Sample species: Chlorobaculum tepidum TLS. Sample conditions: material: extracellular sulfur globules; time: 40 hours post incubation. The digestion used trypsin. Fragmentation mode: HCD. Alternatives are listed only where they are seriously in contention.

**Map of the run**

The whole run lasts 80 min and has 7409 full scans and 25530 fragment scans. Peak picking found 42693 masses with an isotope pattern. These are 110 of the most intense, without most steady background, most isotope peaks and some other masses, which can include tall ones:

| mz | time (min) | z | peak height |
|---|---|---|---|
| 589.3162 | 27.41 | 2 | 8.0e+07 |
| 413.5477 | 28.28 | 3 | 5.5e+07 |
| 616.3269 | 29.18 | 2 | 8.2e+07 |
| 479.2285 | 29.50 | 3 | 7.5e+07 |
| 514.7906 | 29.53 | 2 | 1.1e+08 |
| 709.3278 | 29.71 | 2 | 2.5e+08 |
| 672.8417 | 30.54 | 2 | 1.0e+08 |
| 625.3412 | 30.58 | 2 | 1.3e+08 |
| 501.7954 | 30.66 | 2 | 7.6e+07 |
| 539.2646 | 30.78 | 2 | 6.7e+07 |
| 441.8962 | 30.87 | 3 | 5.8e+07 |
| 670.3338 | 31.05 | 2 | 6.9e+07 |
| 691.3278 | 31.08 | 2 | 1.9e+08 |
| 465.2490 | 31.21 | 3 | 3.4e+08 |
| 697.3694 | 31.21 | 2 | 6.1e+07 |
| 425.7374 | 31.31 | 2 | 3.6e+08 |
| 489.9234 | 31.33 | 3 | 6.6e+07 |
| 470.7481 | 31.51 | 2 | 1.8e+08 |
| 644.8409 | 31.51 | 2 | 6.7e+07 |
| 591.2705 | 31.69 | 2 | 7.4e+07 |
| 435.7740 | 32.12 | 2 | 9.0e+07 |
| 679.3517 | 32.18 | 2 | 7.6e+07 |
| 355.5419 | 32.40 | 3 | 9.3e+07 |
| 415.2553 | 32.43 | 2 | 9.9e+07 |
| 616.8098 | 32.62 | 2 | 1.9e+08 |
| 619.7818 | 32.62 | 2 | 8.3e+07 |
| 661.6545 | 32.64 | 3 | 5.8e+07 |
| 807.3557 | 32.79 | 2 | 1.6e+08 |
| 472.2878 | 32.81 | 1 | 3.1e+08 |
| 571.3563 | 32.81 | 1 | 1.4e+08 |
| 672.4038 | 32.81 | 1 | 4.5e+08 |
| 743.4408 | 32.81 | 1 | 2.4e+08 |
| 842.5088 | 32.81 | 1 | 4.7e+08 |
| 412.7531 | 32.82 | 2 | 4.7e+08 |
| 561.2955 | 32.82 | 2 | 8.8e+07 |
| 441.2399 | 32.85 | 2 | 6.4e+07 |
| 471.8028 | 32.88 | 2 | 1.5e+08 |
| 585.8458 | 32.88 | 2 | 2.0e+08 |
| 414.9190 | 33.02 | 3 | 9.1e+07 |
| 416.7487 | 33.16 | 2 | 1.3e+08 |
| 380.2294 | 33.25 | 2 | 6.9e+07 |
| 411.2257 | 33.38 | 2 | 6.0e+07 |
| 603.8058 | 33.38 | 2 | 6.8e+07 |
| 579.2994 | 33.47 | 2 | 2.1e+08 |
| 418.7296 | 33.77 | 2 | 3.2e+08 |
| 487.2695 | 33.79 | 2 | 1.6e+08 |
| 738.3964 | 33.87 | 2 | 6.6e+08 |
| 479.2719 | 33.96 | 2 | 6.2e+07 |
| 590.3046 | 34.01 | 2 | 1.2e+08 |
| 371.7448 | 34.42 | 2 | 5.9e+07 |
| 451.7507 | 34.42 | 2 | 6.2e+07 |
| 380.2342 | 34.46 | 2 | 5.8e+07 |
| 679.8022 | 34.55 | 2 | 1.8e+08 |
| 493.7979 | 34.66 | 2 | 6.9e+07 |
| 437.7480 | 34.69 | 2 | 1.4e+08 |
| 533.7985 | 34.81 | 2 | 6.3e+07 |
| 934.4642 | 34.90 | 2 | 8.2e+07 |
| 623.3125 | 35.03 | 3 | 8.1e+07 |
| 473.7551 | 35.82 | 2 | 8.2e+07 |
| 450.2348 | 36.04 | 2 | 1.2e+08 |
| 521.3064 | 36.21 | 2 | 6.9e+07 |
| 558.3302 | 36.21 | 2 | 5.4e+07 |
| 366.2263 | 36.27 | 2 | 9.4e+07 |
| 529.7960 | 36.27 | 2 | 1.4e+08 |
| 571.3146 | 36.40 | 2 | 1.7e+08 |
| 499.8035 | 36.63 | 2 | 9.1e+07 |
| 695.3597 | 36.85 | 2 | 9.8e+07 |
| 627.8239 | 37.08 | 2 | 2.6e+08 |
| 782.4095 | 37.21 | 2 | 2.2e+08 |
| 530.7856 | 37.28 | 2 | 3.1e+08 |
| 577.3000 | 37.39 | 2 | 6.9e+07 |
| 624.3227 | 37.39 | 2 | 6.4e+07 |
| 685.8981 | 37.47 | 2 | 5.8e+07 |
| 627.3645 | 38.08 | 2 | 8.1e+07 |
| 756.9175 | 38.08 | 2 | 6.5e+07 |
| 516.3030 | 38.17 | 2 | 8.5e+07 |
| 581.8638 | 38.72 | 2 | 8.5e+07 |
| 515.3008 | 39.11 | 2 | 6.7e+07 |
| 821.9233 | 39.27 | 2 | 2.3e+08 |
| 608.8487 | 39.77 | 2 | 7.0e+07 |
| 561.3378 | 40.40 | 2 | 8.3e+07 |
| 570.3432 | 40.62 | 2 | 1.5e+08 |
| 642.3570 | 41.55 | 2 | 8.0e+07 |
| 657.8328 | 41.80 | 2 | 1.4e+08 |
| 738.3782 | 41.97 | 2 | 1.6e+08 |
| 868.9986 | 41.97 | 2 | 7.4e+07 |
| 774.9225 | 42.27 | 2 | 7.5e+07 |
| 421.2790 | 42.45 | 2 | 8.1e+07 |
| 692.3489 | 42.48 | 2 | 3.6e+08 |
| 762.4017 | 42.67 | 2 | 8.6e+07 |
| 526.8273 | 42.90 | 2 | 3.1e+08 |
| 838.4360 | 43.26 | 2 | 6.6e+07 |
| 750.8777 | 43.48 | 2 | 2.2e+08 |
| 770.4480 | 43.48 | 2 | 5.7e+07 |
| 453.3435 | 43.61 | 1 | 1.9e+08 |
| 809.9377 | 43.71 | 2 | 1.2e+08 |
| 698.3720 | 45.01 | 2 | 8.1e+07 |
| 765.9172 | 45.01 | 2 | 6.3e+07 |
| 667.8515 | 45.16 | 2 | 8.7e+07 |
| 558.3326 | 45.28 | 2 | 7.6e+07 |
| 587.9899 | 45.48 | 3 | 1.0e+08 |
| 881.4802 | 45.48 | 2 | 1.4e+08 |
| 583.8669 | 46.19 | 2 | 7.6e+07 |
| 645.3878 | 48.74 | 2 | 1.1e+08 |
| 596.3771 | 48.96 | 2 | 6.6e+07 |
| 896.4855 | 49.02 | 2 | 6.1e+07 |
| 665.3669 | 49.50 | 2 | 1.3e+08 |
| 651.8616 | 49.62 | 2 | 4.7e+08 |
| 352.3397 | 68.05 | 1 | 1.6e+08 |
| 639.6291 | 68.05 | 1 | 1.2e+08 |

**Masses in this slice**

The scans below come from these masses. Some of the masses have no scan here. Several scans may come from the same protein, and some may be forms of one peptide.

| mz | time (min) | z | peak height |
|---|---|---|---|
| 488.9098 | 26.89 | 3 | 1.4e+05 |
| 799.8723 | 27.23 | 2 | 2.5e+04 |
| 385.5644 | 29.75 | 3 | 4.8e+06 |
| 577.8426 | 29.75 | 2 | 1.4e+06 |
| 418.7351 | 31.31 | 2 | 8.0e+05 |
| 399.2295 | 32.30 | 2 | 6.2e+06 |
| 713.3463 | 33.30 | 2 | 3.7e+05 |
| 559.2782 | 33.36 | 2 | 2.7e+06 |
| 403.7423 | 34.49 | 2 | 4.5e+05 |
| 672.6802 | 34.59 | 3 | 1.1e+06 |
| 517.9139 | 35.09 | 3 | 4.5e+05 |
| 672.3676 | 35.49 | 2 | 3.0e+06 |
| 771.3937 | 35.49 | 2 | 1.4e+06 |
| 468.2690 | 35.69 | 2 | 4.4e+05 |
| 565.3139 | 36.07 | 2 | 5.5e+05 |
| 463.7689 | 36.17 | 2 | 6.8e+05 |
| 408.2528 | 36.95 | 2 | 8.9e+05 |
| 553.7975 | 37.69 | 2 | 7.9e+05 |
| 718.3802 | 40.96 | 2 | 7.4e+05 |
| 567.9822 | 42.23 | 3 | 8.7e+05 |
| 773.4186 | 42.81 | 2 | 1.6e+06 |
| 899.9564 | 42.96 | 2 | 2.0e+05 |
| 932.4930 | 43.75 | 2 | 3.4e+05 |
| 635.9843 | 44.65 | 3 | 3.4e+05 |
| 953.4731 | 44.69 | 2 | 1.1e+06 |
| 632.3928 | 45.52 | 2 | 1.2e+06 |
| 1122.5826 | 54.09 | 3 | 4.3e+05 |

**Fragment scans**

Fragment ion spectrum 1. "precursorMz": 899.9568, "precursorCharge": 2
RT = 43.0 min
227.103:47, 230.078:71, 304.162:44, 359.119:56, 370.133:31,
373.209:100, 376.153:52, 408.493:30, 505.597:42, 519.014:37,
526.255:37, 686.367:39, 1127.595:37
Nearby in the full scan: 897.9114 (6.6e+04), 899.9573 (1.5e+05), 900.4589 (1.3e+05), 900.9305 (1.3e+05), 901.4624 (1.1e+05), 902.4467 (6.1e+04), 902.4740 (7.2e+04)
Candidates, best first:
#1 NDELTVEQALALEPEK (90%)
From: Para-aminobenzoate/anthranilate synthase glutamine amidotransferase (pabA, Q8KC61)
Assignments: y(3) at 373.209; b(2) at 230.078; b(3) at 359.119; int. EP at 227.103; y(6) at 686.367; y(10) at 1127.595

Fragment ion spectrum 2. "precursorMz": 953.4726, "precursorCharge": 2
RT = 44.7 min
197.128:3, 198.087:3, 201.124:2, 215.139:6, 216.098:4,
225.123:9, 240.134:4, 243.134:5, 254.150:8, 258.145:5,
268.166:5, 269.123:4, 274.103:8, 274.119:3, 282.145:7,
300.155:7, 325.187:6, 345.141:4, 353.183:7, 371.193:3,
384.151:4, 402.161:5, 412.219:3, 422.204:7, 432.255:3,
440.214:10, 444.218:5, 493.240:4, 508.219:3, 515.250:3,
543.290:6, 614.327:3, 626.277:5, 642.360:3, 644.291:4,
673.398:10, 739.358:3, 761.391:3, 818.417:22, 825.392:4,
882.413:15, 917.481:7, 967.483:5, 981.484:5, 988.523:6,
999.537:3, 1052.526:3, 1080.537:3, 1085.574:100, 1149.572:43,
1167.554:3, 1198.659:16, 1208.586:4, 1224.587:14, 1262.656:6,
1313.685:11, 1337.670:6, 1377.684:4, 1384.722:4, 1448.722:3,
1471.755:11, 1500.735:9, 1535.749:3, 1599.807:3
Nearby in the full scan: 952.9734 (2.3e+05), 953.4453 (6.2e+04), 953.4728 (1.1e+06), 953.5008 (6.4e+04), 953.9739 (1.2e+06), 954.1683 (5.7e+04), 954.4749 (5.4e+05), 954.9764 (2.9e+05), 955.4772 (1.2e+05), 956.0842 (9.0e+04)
Candidates, best first:
#1 ELGASADLPAVGFAVGM(+15.99)ER (99%)
From: Histidine--tRNA ligase (hisS, Q8KFT6)
Assignments: y(11)-CH4SO at 1085.574; y(11) at 1149.572; y(8)-CH4SO at 818.417; y(12)-CH4SO at 1198.659; y(8) at 882.413; y(13)-CH4SO at 1313.685; y(15)-CH4SO at 1471.755; b(5)-H2O at 440.214; b(2)-H2O at 225.123; int. SAD at 274.103; b(4)-H2O at 353.183; y(9)-CH4SO at 917.481; b(3)-H2O at 282.145; b(3) at 300.155; a(2) at 215.139; int. PAVG at 325.187; y(12) at 1262.656; y(10)-CH4SO at 988.523; y(5)-CH4SO at 543.290; int. PAV at 268.166; y(4)-CH4SO at 444.218; b(2) at 243.134; b(7)-H2O at 626.277; y(9) at 981.484; int. GAS at 216.098; y(14)-CH4SO at 1384.722; b(7) at 644.291; int. ASAD at 345.141; y(7) at 825.392; y(13) at 1377.684; y(10) at 1052.526; y(17)-CH4SO at 1599.807; int. GAS-H2O at 198.087; y(4) at 508.219; b(8)-H2O at 739.358; y(15) at 1535.749; y(6)-CH4SO at 614.327; b(4) at 371.193; y(7)-CH4SO at 761.391; y(14) at 1448.722

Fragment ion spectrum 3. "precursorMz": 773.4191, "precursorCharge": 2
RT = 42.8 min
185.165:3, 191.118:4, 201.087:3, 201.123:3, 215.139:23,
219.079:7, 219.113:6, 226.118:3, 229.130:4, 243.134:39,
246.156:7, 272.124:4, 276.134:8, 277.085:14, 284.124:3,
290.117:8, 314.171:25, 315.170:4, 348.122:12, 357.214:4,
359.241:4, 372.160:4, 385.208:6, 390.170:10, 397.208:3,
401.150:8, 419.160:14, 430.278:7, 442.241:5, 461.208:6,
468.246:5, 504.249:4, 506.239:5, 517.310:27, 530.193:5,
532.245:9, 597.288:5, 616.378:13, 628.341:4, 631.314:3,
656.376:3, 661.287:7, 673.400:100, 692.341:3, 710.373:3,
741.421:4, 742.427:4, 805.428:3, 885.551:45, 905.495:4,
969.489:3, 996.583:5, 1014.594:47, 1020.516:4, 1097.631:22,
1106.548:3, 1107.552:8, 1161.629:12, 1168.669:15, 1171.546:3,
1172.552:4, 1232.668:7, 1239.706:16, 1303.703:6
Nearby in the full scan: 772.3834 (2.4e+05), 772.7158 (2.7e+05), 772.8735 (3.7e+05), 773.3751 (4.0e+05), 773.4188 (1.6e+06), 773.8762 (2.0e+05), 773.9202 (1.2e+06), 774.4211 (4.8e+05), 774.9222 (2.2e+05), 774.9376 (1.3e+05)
Candidates, best first:
#1 IEAAM(+15.99)ELVGVSALAR (99%)
From: Putative ABC transporter ATP-binding protein CT0391 (CT0391, Q8KFD6)
Assignments: y(7) at 673.400; y(10) at 1014.594; y(9) at 885.551; b(2) at 243.134; y(5) at 517.310; b(3) at 314.171; a(2) at 215.139; y(11)-CH4SO at 1097.631; y(13)-CH4SO at 1239.706; y(12)-CH4SO at 1168.669; int. M(+15.99)E at 277.085; int. EAAM(+15.99) at 419.160; y(6) at 616.378; int. AM(+15.99)E at 348.122; y(11) at 1161.629; int. M(+15.99)EL at 390.170; b(5) at 532.245; int. AAM(+15.99) at 290.117; y(4) at 430.278; y(12) at 1232.668; b(6) at 661.287; int. AM(+15.99) at 219.079; y(2) at 246.156; b(4) at 385.208; y(13) at 1303.703; int. AM(+15.99)EL at 461.208; y(10)-H2O at 996.583; b(5)-CH4SO at 468.246; b(6)-CH4SO at 597.288; int. EAA at 272.124; a(5) at 504.249; p-CH4SO^2 at 741.421; y(2)-NH3 at 229.130; y(3) at 359.241; int. M(+15.99)EL-H2O at 372.160; a(4) at 357.214; b(7)-CH4SO at 710.373; int. EA at 201.087; y(7)-NH3 at 656.376
Probable second peptide in the scan: AFGVSDYLSVPM(+15.99)SR (2+), giving b(2) at 219.113; b(3) at 276.134; y(4) at 506.239; y(6) at 692.341; y(7) at 805.428

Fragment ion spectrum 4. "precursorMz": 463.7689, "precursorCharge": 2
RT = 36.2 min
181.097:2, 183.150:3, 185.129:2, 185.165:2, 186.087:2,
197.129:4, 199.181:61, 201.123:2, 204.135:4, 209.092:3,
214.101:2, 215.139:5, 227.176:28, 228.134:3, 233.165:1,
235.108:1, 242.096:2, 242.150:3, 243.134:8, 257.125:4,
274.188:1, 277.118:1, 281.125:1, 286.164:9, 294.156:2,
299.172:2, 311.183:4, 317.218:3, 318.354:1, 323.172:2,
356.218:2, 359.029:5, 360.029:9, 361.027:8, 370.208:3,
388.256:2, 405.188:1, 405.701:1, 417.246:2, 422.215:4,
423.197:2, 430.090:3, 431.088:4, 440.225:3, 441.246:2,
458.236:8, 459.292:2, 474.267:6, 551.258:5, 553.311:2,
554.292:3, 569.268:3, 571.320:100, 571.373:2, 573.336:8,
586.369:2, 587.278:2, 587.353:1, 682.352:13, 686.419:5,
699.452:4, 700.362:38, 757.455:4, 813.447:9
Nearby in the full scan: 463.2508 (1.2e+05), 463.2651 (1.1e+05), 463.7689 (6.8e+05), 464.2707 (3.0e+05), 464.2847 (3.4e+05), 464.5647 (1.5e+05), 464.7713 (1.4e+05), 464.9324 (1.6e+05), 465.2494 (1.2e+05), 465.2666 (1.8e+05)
Candidates, best first:
#1 LLEPGREL (99%)
From: Metal-binding protein (CT1336, Q8KCS7)
Assignments: y(5) at 571.320; a(2) at 199.181; y(6) at 700.362; b(2) at 227.176; y(6)-H2O at 682.352; y(7) at 813.447; y(5)^2 at 286.164; y(2)-H2O at 243.134; y(4) at 474.267; int. PGR at 311.183; int. EPGR at 440.225; y(5)-NH3 at 554.292; y(3) at 417.246; b(3) at 356.218; y(5)-H2O at 553.311

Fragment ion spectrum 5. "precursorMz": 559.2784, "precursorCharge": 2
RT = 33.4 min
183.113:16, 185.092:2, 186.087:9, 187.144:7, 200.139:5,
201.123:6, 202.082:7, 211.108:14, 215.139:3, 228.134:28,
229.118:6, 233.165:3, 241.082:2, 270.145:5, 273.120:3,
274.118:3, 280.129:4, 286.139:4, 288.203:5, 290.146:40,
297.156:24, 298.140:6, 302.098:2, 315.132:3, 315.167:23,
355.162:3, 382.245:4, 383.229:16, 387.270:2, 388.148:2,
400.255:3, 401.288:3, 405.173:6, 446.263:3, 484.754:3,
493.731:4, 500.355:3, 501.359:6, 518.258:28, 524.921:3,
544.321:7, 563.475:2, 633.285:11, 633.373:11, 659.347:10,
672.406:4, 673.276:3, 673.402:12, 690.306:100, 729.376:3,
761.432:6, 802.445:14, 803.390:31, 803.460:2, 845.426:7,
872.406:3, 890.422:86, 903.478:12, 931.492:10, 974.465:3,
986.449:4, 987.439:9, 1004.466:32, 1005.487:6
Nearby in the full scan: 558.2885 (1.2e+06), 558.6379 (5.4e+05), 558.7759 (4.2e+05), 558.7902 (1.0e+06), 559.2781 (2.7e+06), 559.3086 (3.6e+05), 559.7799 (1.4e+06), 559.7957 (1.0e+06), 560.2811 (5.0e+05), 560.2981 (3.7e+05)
Candidates, best first:
#1 INSLGDLDDR (99%)
From: Histidine--tRNA ligase (hisS, Q8KFT6)
Assignments: y(6) at 690.306; y(8) at 890.422; y(2) at 290.146; y(9) at 1004.466; y(7) at 803.390; y(4) at 518.258; b(2) at 228.134; b(3)-H2O at 297.156; b(3) at 315.167; int. SL-H2O at 183.113; b(2)-NH3 at 211.108; y(5) at 633.285; y(9)-NH3 at 987.439; int. NS at 202.082; int. SL at 201.123; int. DL at 229.118; b(3)-NH3 at 298.140; y(3) at 405.173; a(2) at 200.139; y(9)-H2O^2 at 493.731; y(9)-H2O at 986.449; int. LGD at 286.139; y(6)-NH3 at 673.276; y(8)-H2O at 872.406; y(2)-NH3 at 273.120; y(3)-NH3 at 388.148
Probable second peptide in the scan: GQEEGDVLLR (2+), giving b(2) at 186.087; y(2) at 288.203; b(3) at 315.132; y(3) at 401.288; y(4) at 500.355; y(6) at 672.406

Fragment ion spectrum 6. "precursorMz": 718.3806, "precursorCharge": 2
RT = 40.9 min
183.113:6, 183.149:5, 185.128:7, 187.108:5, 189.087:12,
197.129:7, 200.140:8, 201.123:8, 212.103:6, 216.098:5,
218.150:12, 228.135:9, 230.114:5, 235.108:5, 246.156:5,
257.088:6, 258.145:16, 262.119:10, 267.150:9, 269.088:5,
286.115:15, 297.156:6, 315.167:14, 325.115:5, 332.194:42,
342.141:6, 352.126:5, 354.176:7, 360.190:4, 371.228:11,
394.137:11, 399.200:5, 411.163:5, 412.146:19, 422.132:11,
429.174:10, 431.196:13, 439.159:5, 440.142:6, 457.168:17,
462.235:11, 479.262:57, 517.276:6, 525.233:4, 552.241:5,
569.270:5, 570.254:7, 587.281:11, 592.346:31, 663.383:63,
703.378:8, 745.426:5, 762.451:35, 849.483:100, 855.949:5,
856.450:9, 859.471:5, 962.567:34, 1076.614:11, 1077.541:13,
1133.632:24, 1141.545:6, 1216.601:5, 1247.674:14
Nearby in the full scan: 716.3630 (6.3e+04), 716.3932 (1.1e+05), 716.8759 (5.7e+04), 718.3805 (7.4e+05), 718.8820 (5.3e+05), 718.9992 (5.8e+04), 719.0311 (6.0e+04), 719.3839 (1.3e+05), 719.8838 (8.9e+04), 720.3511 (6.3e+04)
Candidates, best first:
#1 STNGNLSVALFNAK (99%)
From: DUF2141 domain-containing protein (CT1335, Q8KCS8)
Assignments: y(8) at 849.483; y(6) at 663.383; y(4) at 479.262; y(3) at 332.194; y(7) at 762.451; y(9) at 962.567; y(5) at 592.346; y(11) at 1133.632; b(5)-NH3 at 457.168; int. SVA at 258.145; int. NGN at 286.115; y(3)-NH3 at 315.167; y(12) at 1247.674; b(2) at 189.087; y(2) at 218.150; b(6) at 587.281; int. LSVA at 371.228; y(4)-NH3 at 462.235; y(10) at 1076.614; int. FN at 262.119; int. NL at 228.135; y(2)-H2O at 200.140; y(2)-NH3 at 201.123; b(6)-NH3 at 570.254; int. AL at 185.128; b(4)-H2O at 342.141; int. TN at 216.098; y(7)-NH3 at 745.426; b(6)-H2O at 569.270; int. SV at 187.108; int. NGNL at 399.200

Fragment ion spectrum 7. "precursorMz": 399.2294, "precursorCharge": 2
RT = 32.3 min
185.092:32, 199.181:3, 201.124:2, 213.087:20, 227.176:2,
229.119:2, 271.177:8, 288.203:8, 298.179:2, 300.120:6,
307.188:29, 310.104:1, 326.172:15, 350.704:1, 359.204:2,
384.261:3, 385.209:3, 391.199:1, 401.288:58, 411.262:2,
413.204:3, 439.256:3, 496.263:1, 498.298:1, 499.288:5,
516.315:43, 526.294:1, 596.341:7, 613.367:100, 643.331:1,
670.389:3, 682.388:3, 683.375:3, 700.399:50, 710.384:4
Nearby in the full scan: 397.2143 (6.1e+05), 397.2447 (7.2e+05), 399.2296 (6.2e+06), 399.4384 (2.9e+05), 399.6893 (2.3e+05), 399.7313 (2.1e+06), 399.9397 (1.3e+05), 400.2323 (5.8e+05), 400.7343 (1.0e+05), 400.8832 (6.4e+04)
Candidates, best first:
#1 PSPDILR (99%)
From: Putative ABC transporter ATP-binding protein CT0391 (CT0391, Q8KFD6)
Assignments: y(5) at 613.367; y(3) at 401.288; y(6) at 700.399; y(4) at 516.315; b(2) at 185.092; y(5)^2 at 307.188; int. PD at 213.087; int. PDI at 326.172; y(2)-NH3 at 271.177; y(2) at 288.203; y(5)-NH3 at 596.341; int. SPD at 300.120; y(4)-NH3 at 499.288; y(3)-NH3 at 384.261; int. SPDI at 413.204; int. IL-CO at 199.181; y(6)-H2O at 682.388; y(6)-NH3 at 683.375; int. PDIL at 439.256; int. IL at 227.176; y(5)-H2O^2 at 298.179; int. DI at 229.119; int. DI-CO at 201.124; y(6)^2 at 350.704

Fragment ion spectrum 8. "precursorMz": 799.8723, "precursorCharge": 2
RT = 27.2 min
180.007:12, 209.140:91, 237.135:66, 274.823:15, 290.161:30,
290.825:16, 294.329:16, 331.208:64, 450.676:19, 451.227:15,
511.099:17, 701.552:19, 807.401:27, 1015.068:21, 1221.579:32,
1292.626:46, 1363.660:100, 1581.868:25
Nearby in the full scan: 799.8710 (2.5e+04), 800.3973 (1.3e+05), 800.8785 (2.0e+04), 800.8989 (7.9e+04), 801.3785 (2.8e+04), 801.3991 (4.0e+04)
Candidates, best first: unknown

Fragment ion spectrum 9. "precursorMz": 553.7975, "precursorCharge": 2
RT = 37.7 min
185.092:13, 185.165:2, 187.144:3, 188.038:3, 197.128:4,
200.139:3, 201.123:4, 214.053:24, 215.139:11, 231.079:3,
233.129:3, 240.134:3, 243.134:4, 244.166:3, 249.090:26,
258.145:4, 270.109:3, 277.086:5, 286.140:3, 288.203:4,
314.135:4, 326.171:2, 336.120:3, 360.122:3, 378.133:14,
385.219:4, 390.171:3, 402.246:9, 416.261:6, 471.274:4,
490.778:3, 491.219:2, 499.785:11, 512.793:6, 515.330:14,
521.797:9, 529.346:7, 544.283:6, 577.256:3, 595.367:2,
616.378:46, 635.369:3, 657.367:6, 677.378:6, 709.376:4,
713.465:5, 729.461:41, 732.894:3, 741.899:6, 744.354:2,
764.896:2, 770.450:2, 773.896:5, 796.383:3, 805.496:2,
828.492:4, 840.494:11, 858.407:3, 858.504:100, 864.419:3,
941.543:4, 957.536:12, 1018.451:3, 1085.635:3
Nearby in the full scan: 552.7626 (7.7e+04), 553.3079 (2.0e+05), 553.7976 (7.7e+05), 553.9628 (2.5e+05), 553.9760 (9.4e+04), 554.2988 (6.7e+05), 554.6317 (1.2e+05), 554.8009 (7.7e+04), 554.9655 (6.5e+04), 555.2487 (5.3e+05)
Candidates, best first:
#1 TM(+15.99)ELTINLR (99%)
From: DUF2141 domain-containing protein (CT1335, Q8KCS8)
Assignments: y(7) at 858.504; y(5) at 616.378; y(6) at 729.461; b(2) at 249.090; b(3) at 378.133; y(4) at 515.330; b(2)-CH4SO at 185.092; y(7)-H2O at 840.494; int. LT at 215.139; p-CH4SO^2 at 521.797; y(3) at 402.246; int. M(+15.99)E at 277.086; int. EL at 243.134; b(3)-CH4SO at 314.135; int. LT-H2O at 197.128; y(3)-NH3 at 385.219; y(2) at 288.203; y(8)-CH4SO at 941.543; b(2)-H2O at 231.079; b(3)-H2O at 360.122; int. LT-CO at 187.144; int. M(+15.99)EL at 390.171; b(4) at 491.219

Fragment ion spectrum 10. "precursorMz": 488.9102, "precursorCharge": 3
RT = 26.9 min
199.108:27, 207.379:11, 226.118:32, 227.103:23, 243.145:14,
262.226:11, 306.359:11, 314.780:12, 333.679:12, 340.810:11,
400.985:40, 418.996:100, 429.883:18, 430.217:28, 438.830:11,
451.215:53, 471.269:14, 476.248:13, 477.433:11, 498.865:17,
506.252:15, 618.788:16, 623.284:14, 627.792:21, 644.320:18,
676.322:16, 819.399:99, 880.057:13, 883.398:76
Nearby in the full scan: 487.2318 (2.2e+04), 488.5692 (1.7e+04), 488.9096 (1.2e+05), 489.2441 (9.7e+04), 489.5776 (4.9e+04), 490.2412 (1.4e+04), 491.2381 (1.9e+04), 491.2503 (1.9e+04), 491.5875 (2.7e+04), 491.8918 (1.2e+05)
Candidates, best first:
#1 LPENKPYM(+15.99)DSVR (99%)
From: Apolipoprotein N-acyltransferase (lnt, Q8KCC4)
Assignments: y(7)-CH4SO at 819.399; y(7) at 883.398; y(11)^3 at 451.215; y(10)^2 at 627.792; y(11)-CH4SO^2 at 644.320; y(10)-H2O^2 at 618.788; y(11)^2 at 676.322; y(8)^2 at 506.252; y(5) at 623.284; y(4) at 476.248

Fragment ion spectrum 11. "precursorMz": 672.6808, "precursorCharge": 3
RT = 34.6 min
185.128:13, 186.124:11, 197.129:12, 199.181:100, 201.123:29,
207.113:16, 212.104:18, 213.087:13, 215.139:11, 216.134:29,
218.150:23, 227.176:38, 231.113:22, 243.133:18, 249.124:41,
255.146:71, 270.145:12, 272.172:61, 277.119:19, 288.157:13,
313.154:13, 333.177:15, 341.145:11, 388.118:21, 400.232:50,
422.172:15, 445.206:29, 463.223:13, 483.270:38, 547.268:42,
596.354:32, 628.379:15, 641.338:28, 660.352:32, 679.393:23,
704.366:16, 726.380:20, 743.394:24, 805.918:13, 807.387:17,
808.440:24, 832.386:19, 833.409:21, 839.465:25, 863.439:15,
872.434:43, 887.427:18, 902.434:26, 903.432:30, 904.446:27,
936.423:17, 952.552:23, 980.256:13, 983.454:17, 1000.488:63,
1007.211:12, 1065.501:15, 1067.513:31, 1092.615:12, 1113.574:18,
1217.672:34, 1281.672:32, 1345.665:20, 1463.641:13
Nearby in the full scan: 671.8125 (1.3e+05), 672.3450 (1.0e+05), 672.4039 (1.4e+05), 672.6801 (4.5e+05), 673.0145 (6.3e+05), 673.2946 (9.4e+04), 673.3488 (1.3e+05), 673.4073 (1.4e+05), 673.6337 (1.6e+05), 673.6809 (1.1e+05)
Candidates, best first:
#1 ILDSKNPALQEM(+15.99)IM(+15.99)GAPR (99%)
From: Histidine--tRNA ligase (hisS, Q8KFT6)
Assignments: a(2) at 199.181; y(2)-NH3 at 255.146; y(9)-CH4SO at 1000.488; y(2) at 272.172; y(4) at 400.232; y(8)-CH4SO at 872.434; y(5) at 547.268; y(5)-CH4SO at 483.270; b(2) at 227.176; y(12)-CH4SO at 1281.672; y(6)-CH4SO at 596.354; y(6) at 660.352; int. DSKN at 445.206; b(8) at 839.465; y(7)-CH4SO at 743.394; b(9) at 952.552; y(12) at 1345.665; b(13)-H2O^2 at 726.380; y(10)-CH4SO at 1113.574; y(8) at 936.423; y(7) at 807.387

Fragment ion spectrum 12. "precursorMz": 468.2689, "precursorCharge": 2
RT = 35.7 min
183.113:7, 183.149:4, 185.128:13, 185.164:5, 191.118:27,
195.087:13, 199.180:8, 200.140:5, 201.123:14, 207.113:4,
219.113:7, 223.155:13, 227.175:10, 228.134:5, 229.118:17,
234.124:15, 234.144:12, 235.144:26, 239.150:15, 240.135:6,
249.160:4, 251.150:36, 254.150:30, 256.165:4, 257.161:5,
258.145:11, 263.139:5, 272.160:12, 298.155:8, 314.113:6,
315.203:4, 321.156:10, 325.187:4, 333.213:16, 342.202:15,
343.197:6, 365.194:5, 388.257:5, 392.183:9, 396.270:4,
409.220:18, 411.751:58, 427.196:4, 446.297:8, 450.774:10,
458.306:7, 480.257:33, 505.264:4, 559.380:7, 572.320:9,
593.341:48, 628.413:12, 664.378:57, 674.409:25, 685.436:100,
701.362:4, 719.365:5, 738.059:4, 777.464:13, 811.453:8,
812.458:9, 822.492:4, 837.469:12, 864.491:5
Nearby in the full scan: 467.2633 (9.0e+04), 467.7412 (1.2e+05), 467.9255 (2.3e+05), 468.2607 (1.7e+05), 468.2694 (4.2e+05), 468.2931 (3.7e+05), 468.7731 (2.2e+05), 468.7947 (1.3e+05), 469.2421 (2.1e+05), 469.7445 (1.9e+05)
Candidates, best first:
#1 ASLALAAYR (99%)
From: 3-deoxy-D-manno-octulosonic acid transferase (kdtA, Q8KET9)
Assignments: y(6) at 664.378; y(5) at 593.341; y(4) at 480.257; b(3)-H2O at 254.150; y(3) at 409.220; y(7) at 777.464; b(3) at 272.160; y(2)-NH3 at 321.156; b(4) at 343.197; y(8) at 864.491; b(4)-H2O at 325.187; a(4) at 315.203; int. ALA at 256.165
Probable second peptide in the scan: VYDIIVSK (2+), giving y(2) at 234.144; b(2) at 263.139; y(3) at 333.213; y(4) at 446.297; y(5) at 559.380; y(6) at 674.409; y(7) at 837.469

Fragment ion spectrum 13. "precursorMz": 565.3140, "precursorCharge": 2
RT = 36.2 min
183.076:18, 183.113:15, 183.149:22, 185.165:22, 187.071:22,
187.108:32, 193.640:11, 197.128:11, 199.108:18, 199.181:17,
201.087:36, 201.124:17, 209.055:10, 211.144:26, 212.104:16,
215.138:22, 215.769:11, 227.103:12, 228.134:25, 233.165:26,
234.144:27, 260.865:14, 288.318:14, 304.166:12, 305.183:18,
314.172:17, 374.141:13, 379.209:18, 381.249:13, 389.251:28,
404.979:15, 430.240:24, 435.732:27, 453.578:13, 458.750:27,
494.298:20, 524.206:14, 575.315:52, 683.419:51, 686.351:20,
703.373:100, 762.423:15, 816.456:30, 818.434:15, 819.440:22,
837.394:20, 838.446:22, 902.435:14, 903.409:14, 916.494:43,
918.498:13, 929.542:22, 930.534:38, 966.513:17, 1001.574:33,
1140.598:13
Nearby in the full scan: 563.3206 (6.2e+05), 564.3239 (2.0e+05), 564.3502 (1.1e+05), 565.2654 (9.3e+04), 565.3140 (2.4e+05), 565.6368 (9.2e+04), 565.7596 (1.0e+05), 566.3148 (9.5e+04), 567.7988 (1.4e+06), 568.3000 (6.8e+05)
Candidates, best first:
#1 EALIQADITR (99%)
From: P-II family protein (CT0134, Q8KG34)
Assignments: y(6) at 703.373; y(5) at 575.315; b(2) at 201.087; y(7) at 816.456; y(3) at 389.251; y(8) at 929.542; y(6)-NH3 at 686.351; b(2)-H2O at 183.076; b(3) at 314.172

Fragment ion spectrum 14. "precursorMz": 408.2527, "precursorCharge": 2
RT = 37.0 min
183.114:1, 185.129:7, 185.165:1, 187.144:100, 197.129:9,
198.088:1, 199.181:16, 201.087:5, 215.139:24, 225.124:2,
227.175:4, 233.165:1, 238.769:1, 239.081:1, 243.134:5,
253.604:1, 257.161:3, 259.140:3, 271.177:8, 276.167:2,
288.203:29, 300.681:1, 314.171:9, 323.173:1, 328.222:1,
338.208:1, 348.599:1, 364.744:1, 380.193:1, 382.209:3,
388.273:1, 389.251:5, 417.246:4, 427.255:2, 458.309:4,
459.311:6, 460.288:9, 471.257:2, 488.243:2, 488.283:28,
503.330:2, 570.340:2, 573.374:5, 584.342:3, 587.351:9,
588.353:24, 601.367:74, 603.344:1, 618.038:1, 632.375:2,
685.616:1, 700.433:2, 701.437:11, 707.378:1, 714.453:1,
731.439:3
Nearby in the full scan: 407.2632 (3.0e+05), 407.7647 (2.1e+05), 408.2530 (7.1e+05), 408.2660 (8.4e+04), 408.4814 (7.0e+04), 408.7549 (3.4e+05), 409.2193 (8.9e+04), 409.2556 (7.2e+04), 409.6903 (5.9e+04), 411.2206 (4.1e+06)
Candidates, best first:
#1 TIIAELR (99%)
From: 3-deoxy-D-manno-octulosonic acid transferase (kdtA, Q8KET9)
Assignments: a(2) at 187.144; y(5) at 601.367; y(2) at 288.203; y(4) at 488.283; b(2) at 215.139; int. IAE at 314.171; b(2)-H2O at 197.129; y(2)-NH3 at 271.177; int. IA at 185.129; int. AE at 201.087; int. EL at 243.134; y(3) at 417.246; y(5)-NH3 at 584.342; y(4)-NH3 at 471.257; int. EL-H2O at 225.124; y(6) at 714.453; b(3) at 328.222
Probable second peptide in the scan: ILEAIVR (2+), giving b(2) at 227.175; b(4) at 427.255; y(4) at 458.309; y(5) at 587.351; y(6) at 700.433

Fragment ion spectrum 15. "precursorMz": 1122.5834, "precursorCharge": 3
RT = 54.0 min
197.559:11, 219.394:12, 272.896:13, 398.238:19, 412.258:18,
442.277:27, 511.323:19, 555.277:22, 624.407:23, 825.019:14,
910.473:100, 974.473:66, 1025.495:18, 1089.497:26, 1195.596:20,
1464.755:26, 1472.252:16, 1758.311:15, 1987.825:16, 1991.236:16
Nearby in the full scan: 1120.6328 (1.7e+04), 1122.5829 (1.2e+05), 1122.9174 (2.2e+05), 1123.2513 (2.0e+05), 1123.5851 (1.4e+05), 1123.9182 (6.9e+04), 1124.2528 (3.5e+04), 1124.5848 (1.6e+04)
Candidates, best first:
#1 VALAGVLAM(+15.99)EPSVLLLDEPTAGLDPQGADAIM(+15.99)R (60%)
#2 another sequence or form (40%)
From: Putative ABC transporter ATP-binding protein CT0391 (CT0391, Q8KFD6), if the peptide is right
Assignments: y(9)-CH4SO at 910.473; y(9) at 974.473; y(4)-CH4SO at 442.277; y(10) at 1089.497; b(7) at 624.407; int. PTAGLD at 555.277; b(6) at 511.323; y(10)-CH4SO at 1025.495; b(5) at 412.258

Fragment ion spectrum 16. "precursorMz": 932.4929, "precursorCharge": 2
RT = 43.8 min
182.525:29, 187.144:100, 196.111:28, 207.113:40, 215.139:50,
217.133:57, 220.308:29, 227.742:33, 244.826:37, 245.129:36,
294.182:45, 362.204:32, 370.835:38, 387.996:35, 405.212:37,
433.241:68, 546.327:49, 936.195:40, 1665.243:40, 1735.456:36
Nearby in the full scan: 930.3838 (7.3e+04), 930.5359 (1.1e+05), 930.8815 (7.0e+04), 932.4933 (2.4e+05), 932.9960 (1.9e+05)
Candidates, best first:
#1 TLYASEGQALNAVLAGTGK (60%)
#2 another sequence or form (40%)
From: 1,4-dihydroxy-2-naphthoate octaprenyltransferase (menA, Q8KCB3), if the peptide is right
Assignments: a(2) at 187.144; y(5) at 433.241; b(2) at 215.139; y(6) at 546.327; y(4) at 362.204

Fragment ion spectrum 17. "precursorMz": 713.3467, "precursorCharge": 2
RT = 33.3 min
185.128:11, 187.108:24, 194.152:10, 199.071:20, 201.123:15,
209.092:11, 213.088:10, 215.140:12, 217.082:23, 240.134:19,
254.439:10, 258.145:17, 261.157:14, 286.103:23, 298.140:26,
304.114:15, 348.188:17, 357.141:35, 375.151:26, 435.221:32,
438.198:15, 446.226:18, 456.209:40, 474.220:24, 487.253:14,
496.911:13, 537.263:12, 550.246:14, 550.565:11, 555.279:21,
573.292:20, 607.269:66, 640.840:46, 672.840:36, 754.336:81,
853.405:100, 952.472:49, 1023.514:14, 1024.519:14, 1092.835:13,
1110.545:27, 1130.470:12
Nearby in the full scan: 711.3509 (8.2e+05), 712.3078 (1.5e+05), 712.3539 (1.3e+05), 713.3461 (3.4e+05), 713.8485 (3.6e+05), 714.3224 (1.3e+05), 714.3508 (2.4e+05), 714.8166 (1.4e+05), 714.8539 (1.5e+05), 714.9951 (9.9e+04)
Candidates, best first:
#1 VSESAVVFGDSSNK (99%)
From: site-specific DNA-methyltransferase (cytosine-N(4)-specific) (CT1913, Q8KB76)
Assignments: y(8) at 853.405; y(7) at 754.336; y(6) at 607.269; y(9) at 952.472; b(5)-H2O at 456.209; y(4) at 435.221; y(11) at 1110.545; b(3)-H2O at 298.140; int. SESA at 375.151; b(5) at 474.220; b(2) at 187.108; int. SE at 217.082; int. SES-H2O at 286.103; b(6)-H2O at 555.279; int. SE-H2O at 199.071; b(6) at 573.292; int. SAV-H2O at 240.134; a(5) at 446.226; int. SAV at 258.145; y(3) at 348.188; int. SES at 304.114; y(5) at 550.246; y(10)+i at 1024.519; y(10) at 1023.514; y(2) at 261.157

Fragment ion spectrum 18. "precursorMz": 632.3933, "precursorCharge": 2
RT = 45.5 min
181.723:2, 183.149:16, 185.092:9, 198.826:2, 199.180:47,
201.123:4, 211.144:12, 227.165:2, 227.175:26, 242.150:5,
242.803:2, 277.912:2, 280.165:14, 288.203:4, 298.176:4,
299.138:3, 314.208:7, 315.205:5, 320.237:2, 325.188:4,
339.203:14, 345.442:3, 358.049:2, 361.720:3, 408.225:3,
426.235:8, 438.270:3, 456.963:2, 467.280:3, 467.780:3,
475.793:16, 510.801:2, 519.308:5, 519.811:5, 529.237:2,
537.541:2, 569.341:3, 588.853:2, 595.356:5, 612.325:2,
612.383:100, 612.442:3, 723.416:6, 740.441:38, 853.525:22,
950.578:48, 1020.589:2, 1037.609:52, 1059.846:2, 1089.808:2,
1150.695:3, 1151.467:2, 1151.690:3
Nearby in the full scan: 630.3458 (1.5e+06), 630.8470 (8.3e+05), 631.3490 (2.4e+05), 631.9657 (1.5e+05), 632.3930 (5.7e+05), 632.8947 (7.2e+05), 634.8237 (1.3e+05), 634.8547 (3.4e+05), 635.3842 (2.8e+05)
Candidates, best first:
#1 LLSPLQPNLLR (99%)
From: 3-deoxy-D-manno-octulosonic acid transferase (kdtA, Q8KET9)
Assignments: y(5) at 612.383; y(9) at 1037.609; y(8) at 950.578; a(2) at 199.180; y(6) at 740.441; b(2) at 227.175; y(7) at 853.525; y(8)^2 at 475.793; int. PL-CO at 183.149; int. PLQ at 339.203; int. LSP-H2O at 280.165; int. PL at 211.144; int. SP at 185.092; int. SPLQ at 426.235; b(3) at 314.208; y(6)-NH3 at 723.416; y(9)^2+i at 519.811; int. LQ at 242.150; y(5)-NH3 at 595.356; y(9)^2 at 519.308; int. LS at 201.123; int. LSP at 298.176; y(2) at 288.203; int. PNL at 325.188; y(10)+i at 1151.690; y(10) at 1150.695; y(8)-NH3^2+i at 467.780; y(8)-NH3^2 at 467.280; int. PNLL at 438.270; y(9)-NH3 at 1020.589; y(9)-NH3^2 at 510.801

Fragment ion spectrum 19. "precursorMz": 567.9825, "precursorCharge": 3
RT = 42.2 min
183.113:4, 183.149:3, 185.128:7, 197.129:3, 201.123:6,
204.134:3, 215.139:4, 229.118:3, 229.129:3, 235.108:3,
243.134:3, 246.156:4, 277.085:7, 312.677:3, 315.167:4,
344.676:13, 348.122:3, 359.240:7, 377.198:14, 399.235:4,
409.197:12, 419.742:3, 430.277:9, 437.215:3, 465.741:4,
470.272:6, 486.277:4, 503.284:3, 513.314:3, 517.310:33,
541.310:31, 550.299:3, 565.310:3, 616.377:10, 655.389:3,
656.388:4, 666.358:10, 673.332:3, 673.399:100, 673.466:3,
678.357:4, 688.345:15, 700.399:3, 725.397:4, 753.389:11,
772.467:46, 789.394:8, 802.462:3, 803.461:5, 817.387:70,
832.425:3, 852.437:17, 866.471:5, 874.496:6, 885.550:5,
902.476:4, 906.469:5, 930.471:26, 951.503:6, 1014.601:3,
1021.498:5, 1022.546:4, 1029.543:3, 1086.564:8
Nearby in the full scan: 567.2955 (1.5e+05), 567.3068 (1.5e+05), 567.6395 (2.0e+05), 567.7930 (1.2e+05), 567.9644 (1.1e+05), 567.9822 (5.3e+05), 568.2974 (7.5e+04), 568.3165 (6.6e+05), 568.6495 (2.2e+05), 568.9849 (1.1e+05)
Relative to scan 3, this peptide measures about 156.10 Da heavier. The peaks in common include scan 3's y(2), y(3), y(4), y(5), y(6), y(7), y(9) and y(10). Shifted by that mass: scan 3's b(2) to 399.235 (b(3) here), b(3) to 470.272 (b(4) here), b(4) to 541.310 (b(5) here), b(5) to 688.345 (b(6) here), b(6) to 817.387 (b(7) here).
Candidates, best first:
#1 RIEAAM(+15.99)ELVGVSALAR (99%)
From: Putative ABC transporter ATP-binding protein CT0391 (CT0391, Q8KFD6)
Assignments: y(7) at 673.399; b(7) at 817.387; y(8) at 772.467; y(5) at 517.310; b(5) at 541.310; b(8) at 930.471; b(6) at 688.345; b(6)^2 at 344.676; b(7)^2 at 409.197; b(7)-CH4SO at 753.389; y(6) at 616.377; y(4) at 430.277; b(10) at 1086.564; a(7) at 789.394; int. AL at 185.128; int. M(+15.99)E at 277.085; y(3) at 359.240; b(4) at 470.272; y(9) at 885.550; b(8)-CH4SO at 866.471; a(8) at 902.476; int. GVSA at 315.167; int. IE-CO at 215.139; y(2) at 246.156; b(3) at 399.235; b(8)^2 at 465.741; int. IE at 243.134; y(7)-H2O at 655.389; a(5) at 513.314; y(2)-NH3 at 229.129; int. AM(+15.99)E at 348.122; b(9) at 1029.543; y(10) at 1014.601
Probable second peptide in the scan: IDDLQLFDR (2+), giving b(2) at 229.118; y(3) at 437.215; y(4) at 550.299; y(5) at 678.357; y(7) at 906.469; y(8) at 1021.498

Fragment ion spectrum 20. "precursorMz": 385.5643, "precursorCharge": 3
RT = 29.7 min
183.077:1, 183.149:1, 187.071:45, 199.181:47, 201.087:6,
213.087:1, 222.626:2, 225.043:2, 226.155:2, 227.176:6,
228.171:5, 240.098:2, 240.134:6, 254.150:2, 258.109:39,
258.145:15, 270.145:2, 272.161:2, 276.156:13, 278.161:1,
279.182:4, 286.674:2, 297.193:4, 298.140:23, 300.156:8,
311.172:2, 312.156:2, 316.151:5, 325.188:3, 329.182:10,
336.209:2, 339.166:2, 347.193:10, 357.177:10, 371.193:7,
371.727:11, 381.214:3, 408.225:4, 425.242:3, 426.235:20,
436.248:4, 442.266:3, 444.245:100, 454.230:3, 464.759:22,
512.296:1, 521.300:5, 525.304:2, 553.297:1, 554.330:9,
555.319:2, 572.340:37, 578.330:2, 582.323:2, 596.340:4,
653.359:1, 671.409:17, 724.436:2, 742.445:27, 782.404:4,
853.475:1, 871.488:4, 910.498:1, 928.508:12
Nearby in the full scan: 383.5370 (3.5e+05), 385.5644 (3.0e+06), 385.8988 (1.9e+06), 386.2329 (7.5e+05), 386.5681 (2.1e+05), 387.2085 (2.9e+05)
Candidates, best first:
#1 LLGEAVKPAEK (99%)
From: Lipoprotein (CT1658, Q8KBX4)
Assignments: y(4) at 444.245; a(2) at 199.181; int. GE at 187.071; int. GEA at 258.109; y(5) at 572.340; y(7) at 742.445; int. PAE at 298.140; y(9)^2 at 464.759; y(4)-H2O at 426.235; y(6) at 671.409; y(2)-H2O at 258.145; y(2) at 276.156; y(9) at 928.508; y(7)^2 at 371.727; y(3) at 347.193; y(3)-H2O at 329.182; int. GEAV at 357.177; y(5)-H2O at 554.330; int. LGE at 300.156; int. LGEA at 371.193; b(2) at 227.176; int. EA at 201.087; int. VK at 228.171; y(10)^2 at 521.300; int. KPA at 297.193; y(8) at 871.488; y(8)^2 at 436.248; y(6)^2 at 336.209; int. KP at 226.155; y(7)-H2O at 724.436; y(5)-NH3 at 555.319; int. GEA-H2O at 240.098; y(5)^2 at 286.674; y(4)^2 at 222.626; y(5)-NH3^2 at 278.161; y(9)-H2O at 910.498; y(10)-H2O^2 at 512.296; y(8)-H2O at 853.475; int. EA-H2O at 183.077

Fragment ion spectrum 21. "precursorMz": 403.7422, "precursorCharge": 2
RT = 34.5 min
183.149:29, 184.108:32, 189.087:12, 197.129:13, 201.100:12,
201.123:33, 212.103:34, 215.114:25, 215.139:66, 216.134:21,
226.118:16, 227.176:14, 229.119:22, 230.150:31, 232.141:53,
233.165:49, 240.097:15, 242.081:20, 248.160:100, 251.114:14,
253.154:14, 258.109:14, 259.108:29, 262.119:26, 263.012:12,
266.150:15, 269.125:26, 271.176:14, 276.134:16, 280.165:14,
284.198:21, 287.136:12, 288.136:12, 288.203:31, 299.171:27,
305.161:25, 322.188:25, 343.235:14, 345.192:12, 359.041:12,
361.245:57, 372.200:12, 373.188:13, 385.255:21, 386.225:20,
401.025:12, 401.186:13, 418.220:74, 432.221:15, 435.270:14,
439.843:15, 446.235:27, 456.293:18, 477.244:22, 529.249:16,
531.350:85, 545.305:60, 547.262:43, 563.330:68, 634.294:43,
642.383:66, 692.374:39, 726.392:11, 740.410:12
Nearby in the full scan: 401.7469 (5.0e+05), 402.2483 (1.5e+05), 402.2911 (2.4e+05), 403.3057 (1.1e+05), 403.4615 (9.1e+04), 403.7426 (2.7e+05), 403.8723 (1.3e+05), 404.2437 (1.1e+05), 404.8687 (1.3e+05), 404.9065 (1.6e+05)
Candidates, best first:
#1 FQGILTK (55%)
#2 another sequence or form (45%)
From: Prokaryotic and mitochondrial release factors family protein (CT1983, Q8KB15), if the peptide is right
Assignments: y(2) at 248.160; y(5) at 531.350; y(6)-NH3 at 642.383; y(3) at 361.245; y(2)-H2O at 230.150; b(2)-NH3 at 259.108; b(4) at 446.235; int. QGI at 299.171; a(3) at 305.161; int. GIL at 284.198; b(2) at 276.134; y(3)-H2O at 343.235

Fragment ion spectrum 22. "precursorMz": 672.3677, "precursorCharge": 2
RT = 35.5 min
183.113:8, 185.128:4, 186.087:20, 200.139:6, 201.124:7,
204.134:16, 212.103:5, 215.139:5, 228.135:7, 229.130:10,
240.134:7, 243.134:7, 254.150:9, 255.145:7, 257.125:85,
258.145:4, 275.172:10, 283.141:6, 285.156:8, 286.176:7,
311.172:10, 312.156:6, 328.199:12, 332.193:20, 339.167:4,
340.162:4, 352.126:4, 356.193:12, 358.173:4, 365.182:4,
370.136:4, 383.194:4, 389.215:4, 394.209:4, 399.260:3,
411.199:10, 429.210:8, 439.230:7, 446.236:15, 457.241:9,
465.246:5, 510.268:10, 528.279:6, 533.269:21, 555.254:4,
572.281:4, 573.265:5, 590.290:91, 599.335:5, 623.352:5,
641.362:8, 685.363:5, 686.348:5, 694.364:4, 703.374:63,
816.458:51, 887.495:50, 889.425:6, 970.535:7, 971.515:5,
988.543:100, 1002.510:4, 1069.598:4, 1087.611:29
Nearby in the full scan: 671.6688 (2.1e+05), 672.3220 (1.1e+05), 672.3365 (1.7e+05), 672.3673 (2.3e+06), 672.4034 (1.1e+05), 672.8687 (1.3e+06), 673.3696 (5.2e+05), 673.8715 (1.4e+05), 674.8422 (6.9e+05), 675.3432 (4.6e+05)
Candidates, best first:
#1 AGQVTALLGSNGAGK (99%)
From: Putative ABC transporter ATP-binding protein CT0391 (CT0391, Q8KFD6)
Assignments: y(11) at 988.543; y(7) at 590.290; b(3) at 257.125; y(8) at 703.374; y(9) at 816.458; y(10) at 887.495; y(12) at 1087.611; y(6) at 533.269; int. GQ at 186.087; y(4) at 332.193; y(2) at 204.134; y(5) at 446.236; b(4) at 356.193; a(4) at 328.199; y(3) at 275.172; b(6)-H2O at 510.268; a(3) at 229.130; b(5) at 457.241; b(7) at 641.362; int. GQV at 285.156; int. VT-H2O at 183.113; y(5)-NH3 at 429.210; int. TAL at 286.176; y(11)-H2O at 970.535; int. QV at 228.135; b(5)-H2O at 439.230; int. VT at 201.124; b(6) at 528.279; int. QV-CO at 200.139; y(7)-NH3 at 573.265; y(11)-NH3 at 971.515; b(7)-H2O at 623.352; y(13)-H2O^2 at 599.335; y(8)-NH3 at 686.348; y(8)-H2O at 685.363; y(12)-H2O at 1069.598; y(7)-H2O at 572.281; y(3)-NH3 at 258.145; int. AL at 185.128; b(4)-NH3 at 339.167; int. TALL at 399.260

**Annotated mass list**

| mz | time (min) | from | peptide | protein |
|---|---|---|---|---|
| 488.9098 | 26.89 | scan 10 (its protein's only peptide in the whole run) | LPENKPYM(+15.99)DSVR | lnt (rests on one peptide) |
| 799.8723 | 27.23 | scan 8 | no label | - |
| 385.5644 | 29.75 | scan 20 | LLGEAVKPAEK | Lipoprotein (Q8KBX4) |
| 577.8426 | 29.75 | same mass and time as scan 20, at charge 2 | LLGEAVKPAEK | Lipoprotein (Q8KBX4) |
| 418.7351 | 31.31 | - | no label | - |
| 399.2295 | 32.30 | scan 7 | PSPDILR | CT0391 |
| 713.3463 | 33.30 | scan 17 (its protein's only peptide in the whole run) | VSESAVVFGDSSNK | site-specific DNA-methyltransferase (cytosine-N(4)-specific) (Q8KB76) (rests on one peptide) |
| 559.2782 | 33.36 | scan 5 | INSLGDLDDR | hisS |
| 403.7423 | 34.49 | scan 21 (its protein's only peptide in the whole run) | FQGILTK (uncertain) | Prokaryotic and mitochondrial release factors family protein (Q8KB15), if the peptide is right (rests on one peptide) |
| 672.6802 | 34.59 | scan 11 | ILDSKNPALQEM(+15.99)IM(+15.99)GAPR | hisS |
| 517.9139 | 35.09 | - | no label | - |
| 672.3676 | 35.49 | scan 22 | AGQVTALLGSNGAGK | CT0391 |
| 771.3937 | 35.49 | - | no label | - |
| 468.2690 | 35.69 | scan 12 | ASLALAAYR | kdtA |
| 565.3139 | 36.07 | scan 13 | EALIQADITR | P-II family protein (Q8KG34) |
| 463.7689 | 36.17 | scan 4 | LLEPGREL | Metal-binding protein (Q8KCS7) |
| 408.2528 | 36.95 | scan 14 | TIIAELR | kdtA |
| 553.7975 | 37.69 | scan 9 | TM(+15.99)ELTINLR | DUF2141 domain-containing protein (Q8KCS8) |
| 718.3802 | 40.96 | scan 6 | STNGNLSVALFNAK | DUF2141 domain-containing protein (Q8KCS8) |
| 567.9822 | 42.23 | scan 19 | RIEAAM(+15.99)ELVGVSALAR | CT0391 |
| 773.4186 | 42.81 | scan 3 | IEAAM(+15.99)ELVGVSALAR | CT0391 |
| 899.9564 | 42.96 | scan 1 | NDELTVEQALALEPEK | pabA |
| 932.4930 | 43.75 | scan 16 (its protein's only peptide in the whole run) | TLYASEGQALNAVLAGTGK (uncertain) | menA, if the peptide is right (rests on one peptide) |
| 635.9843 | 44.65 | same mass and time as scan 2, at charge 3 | ELGASADLPAVGFAVGM(+15.99)ER | hisS |
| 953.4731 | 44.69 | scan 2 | ELGASADLPAVGFAVGM(+15.99)ER | hisS |
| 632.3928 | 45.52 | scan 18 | LLSPLQPNLLR | kdtA |
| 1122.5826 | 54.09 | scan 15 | VALAGVLAM(+15.99)EPSVLLLDEPTAGLDPQGADAIM(+15.99)R (uncertain) | CT0391, if the peptide is right |

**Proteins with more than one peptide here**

- Scans 2, 5 and 11: 3 peptides of Histidine--tRNA ligase (hisS, Q8KFT6). These scans cover residues 165-174, 207-224 and 294-312 of its 430 residues.
- Scans 3, 7, 19 and 22: 4 peptides of Putative ABC transporter ATP-binding protein CT0391 (CT0391, Q8KFD6). These scans cover residues 2-8, 32-46 and 122-137 of its 289 residues. Scan 15 may belong here too.
- Scans 6 and 9: 2 peptides of DUF2141 domain-containing protein (CT1335, Q8KCS8). These scans cover residues 55-68 and 155-163 of its 165 residues.
- Scans 12, 14 and 18: 3 peptides of 3-deoxy-D-manno-octulosonic acid transferase (kdtA, Q8KET9). These scans cover residues 2-21 and 73-79 of its 428 residues.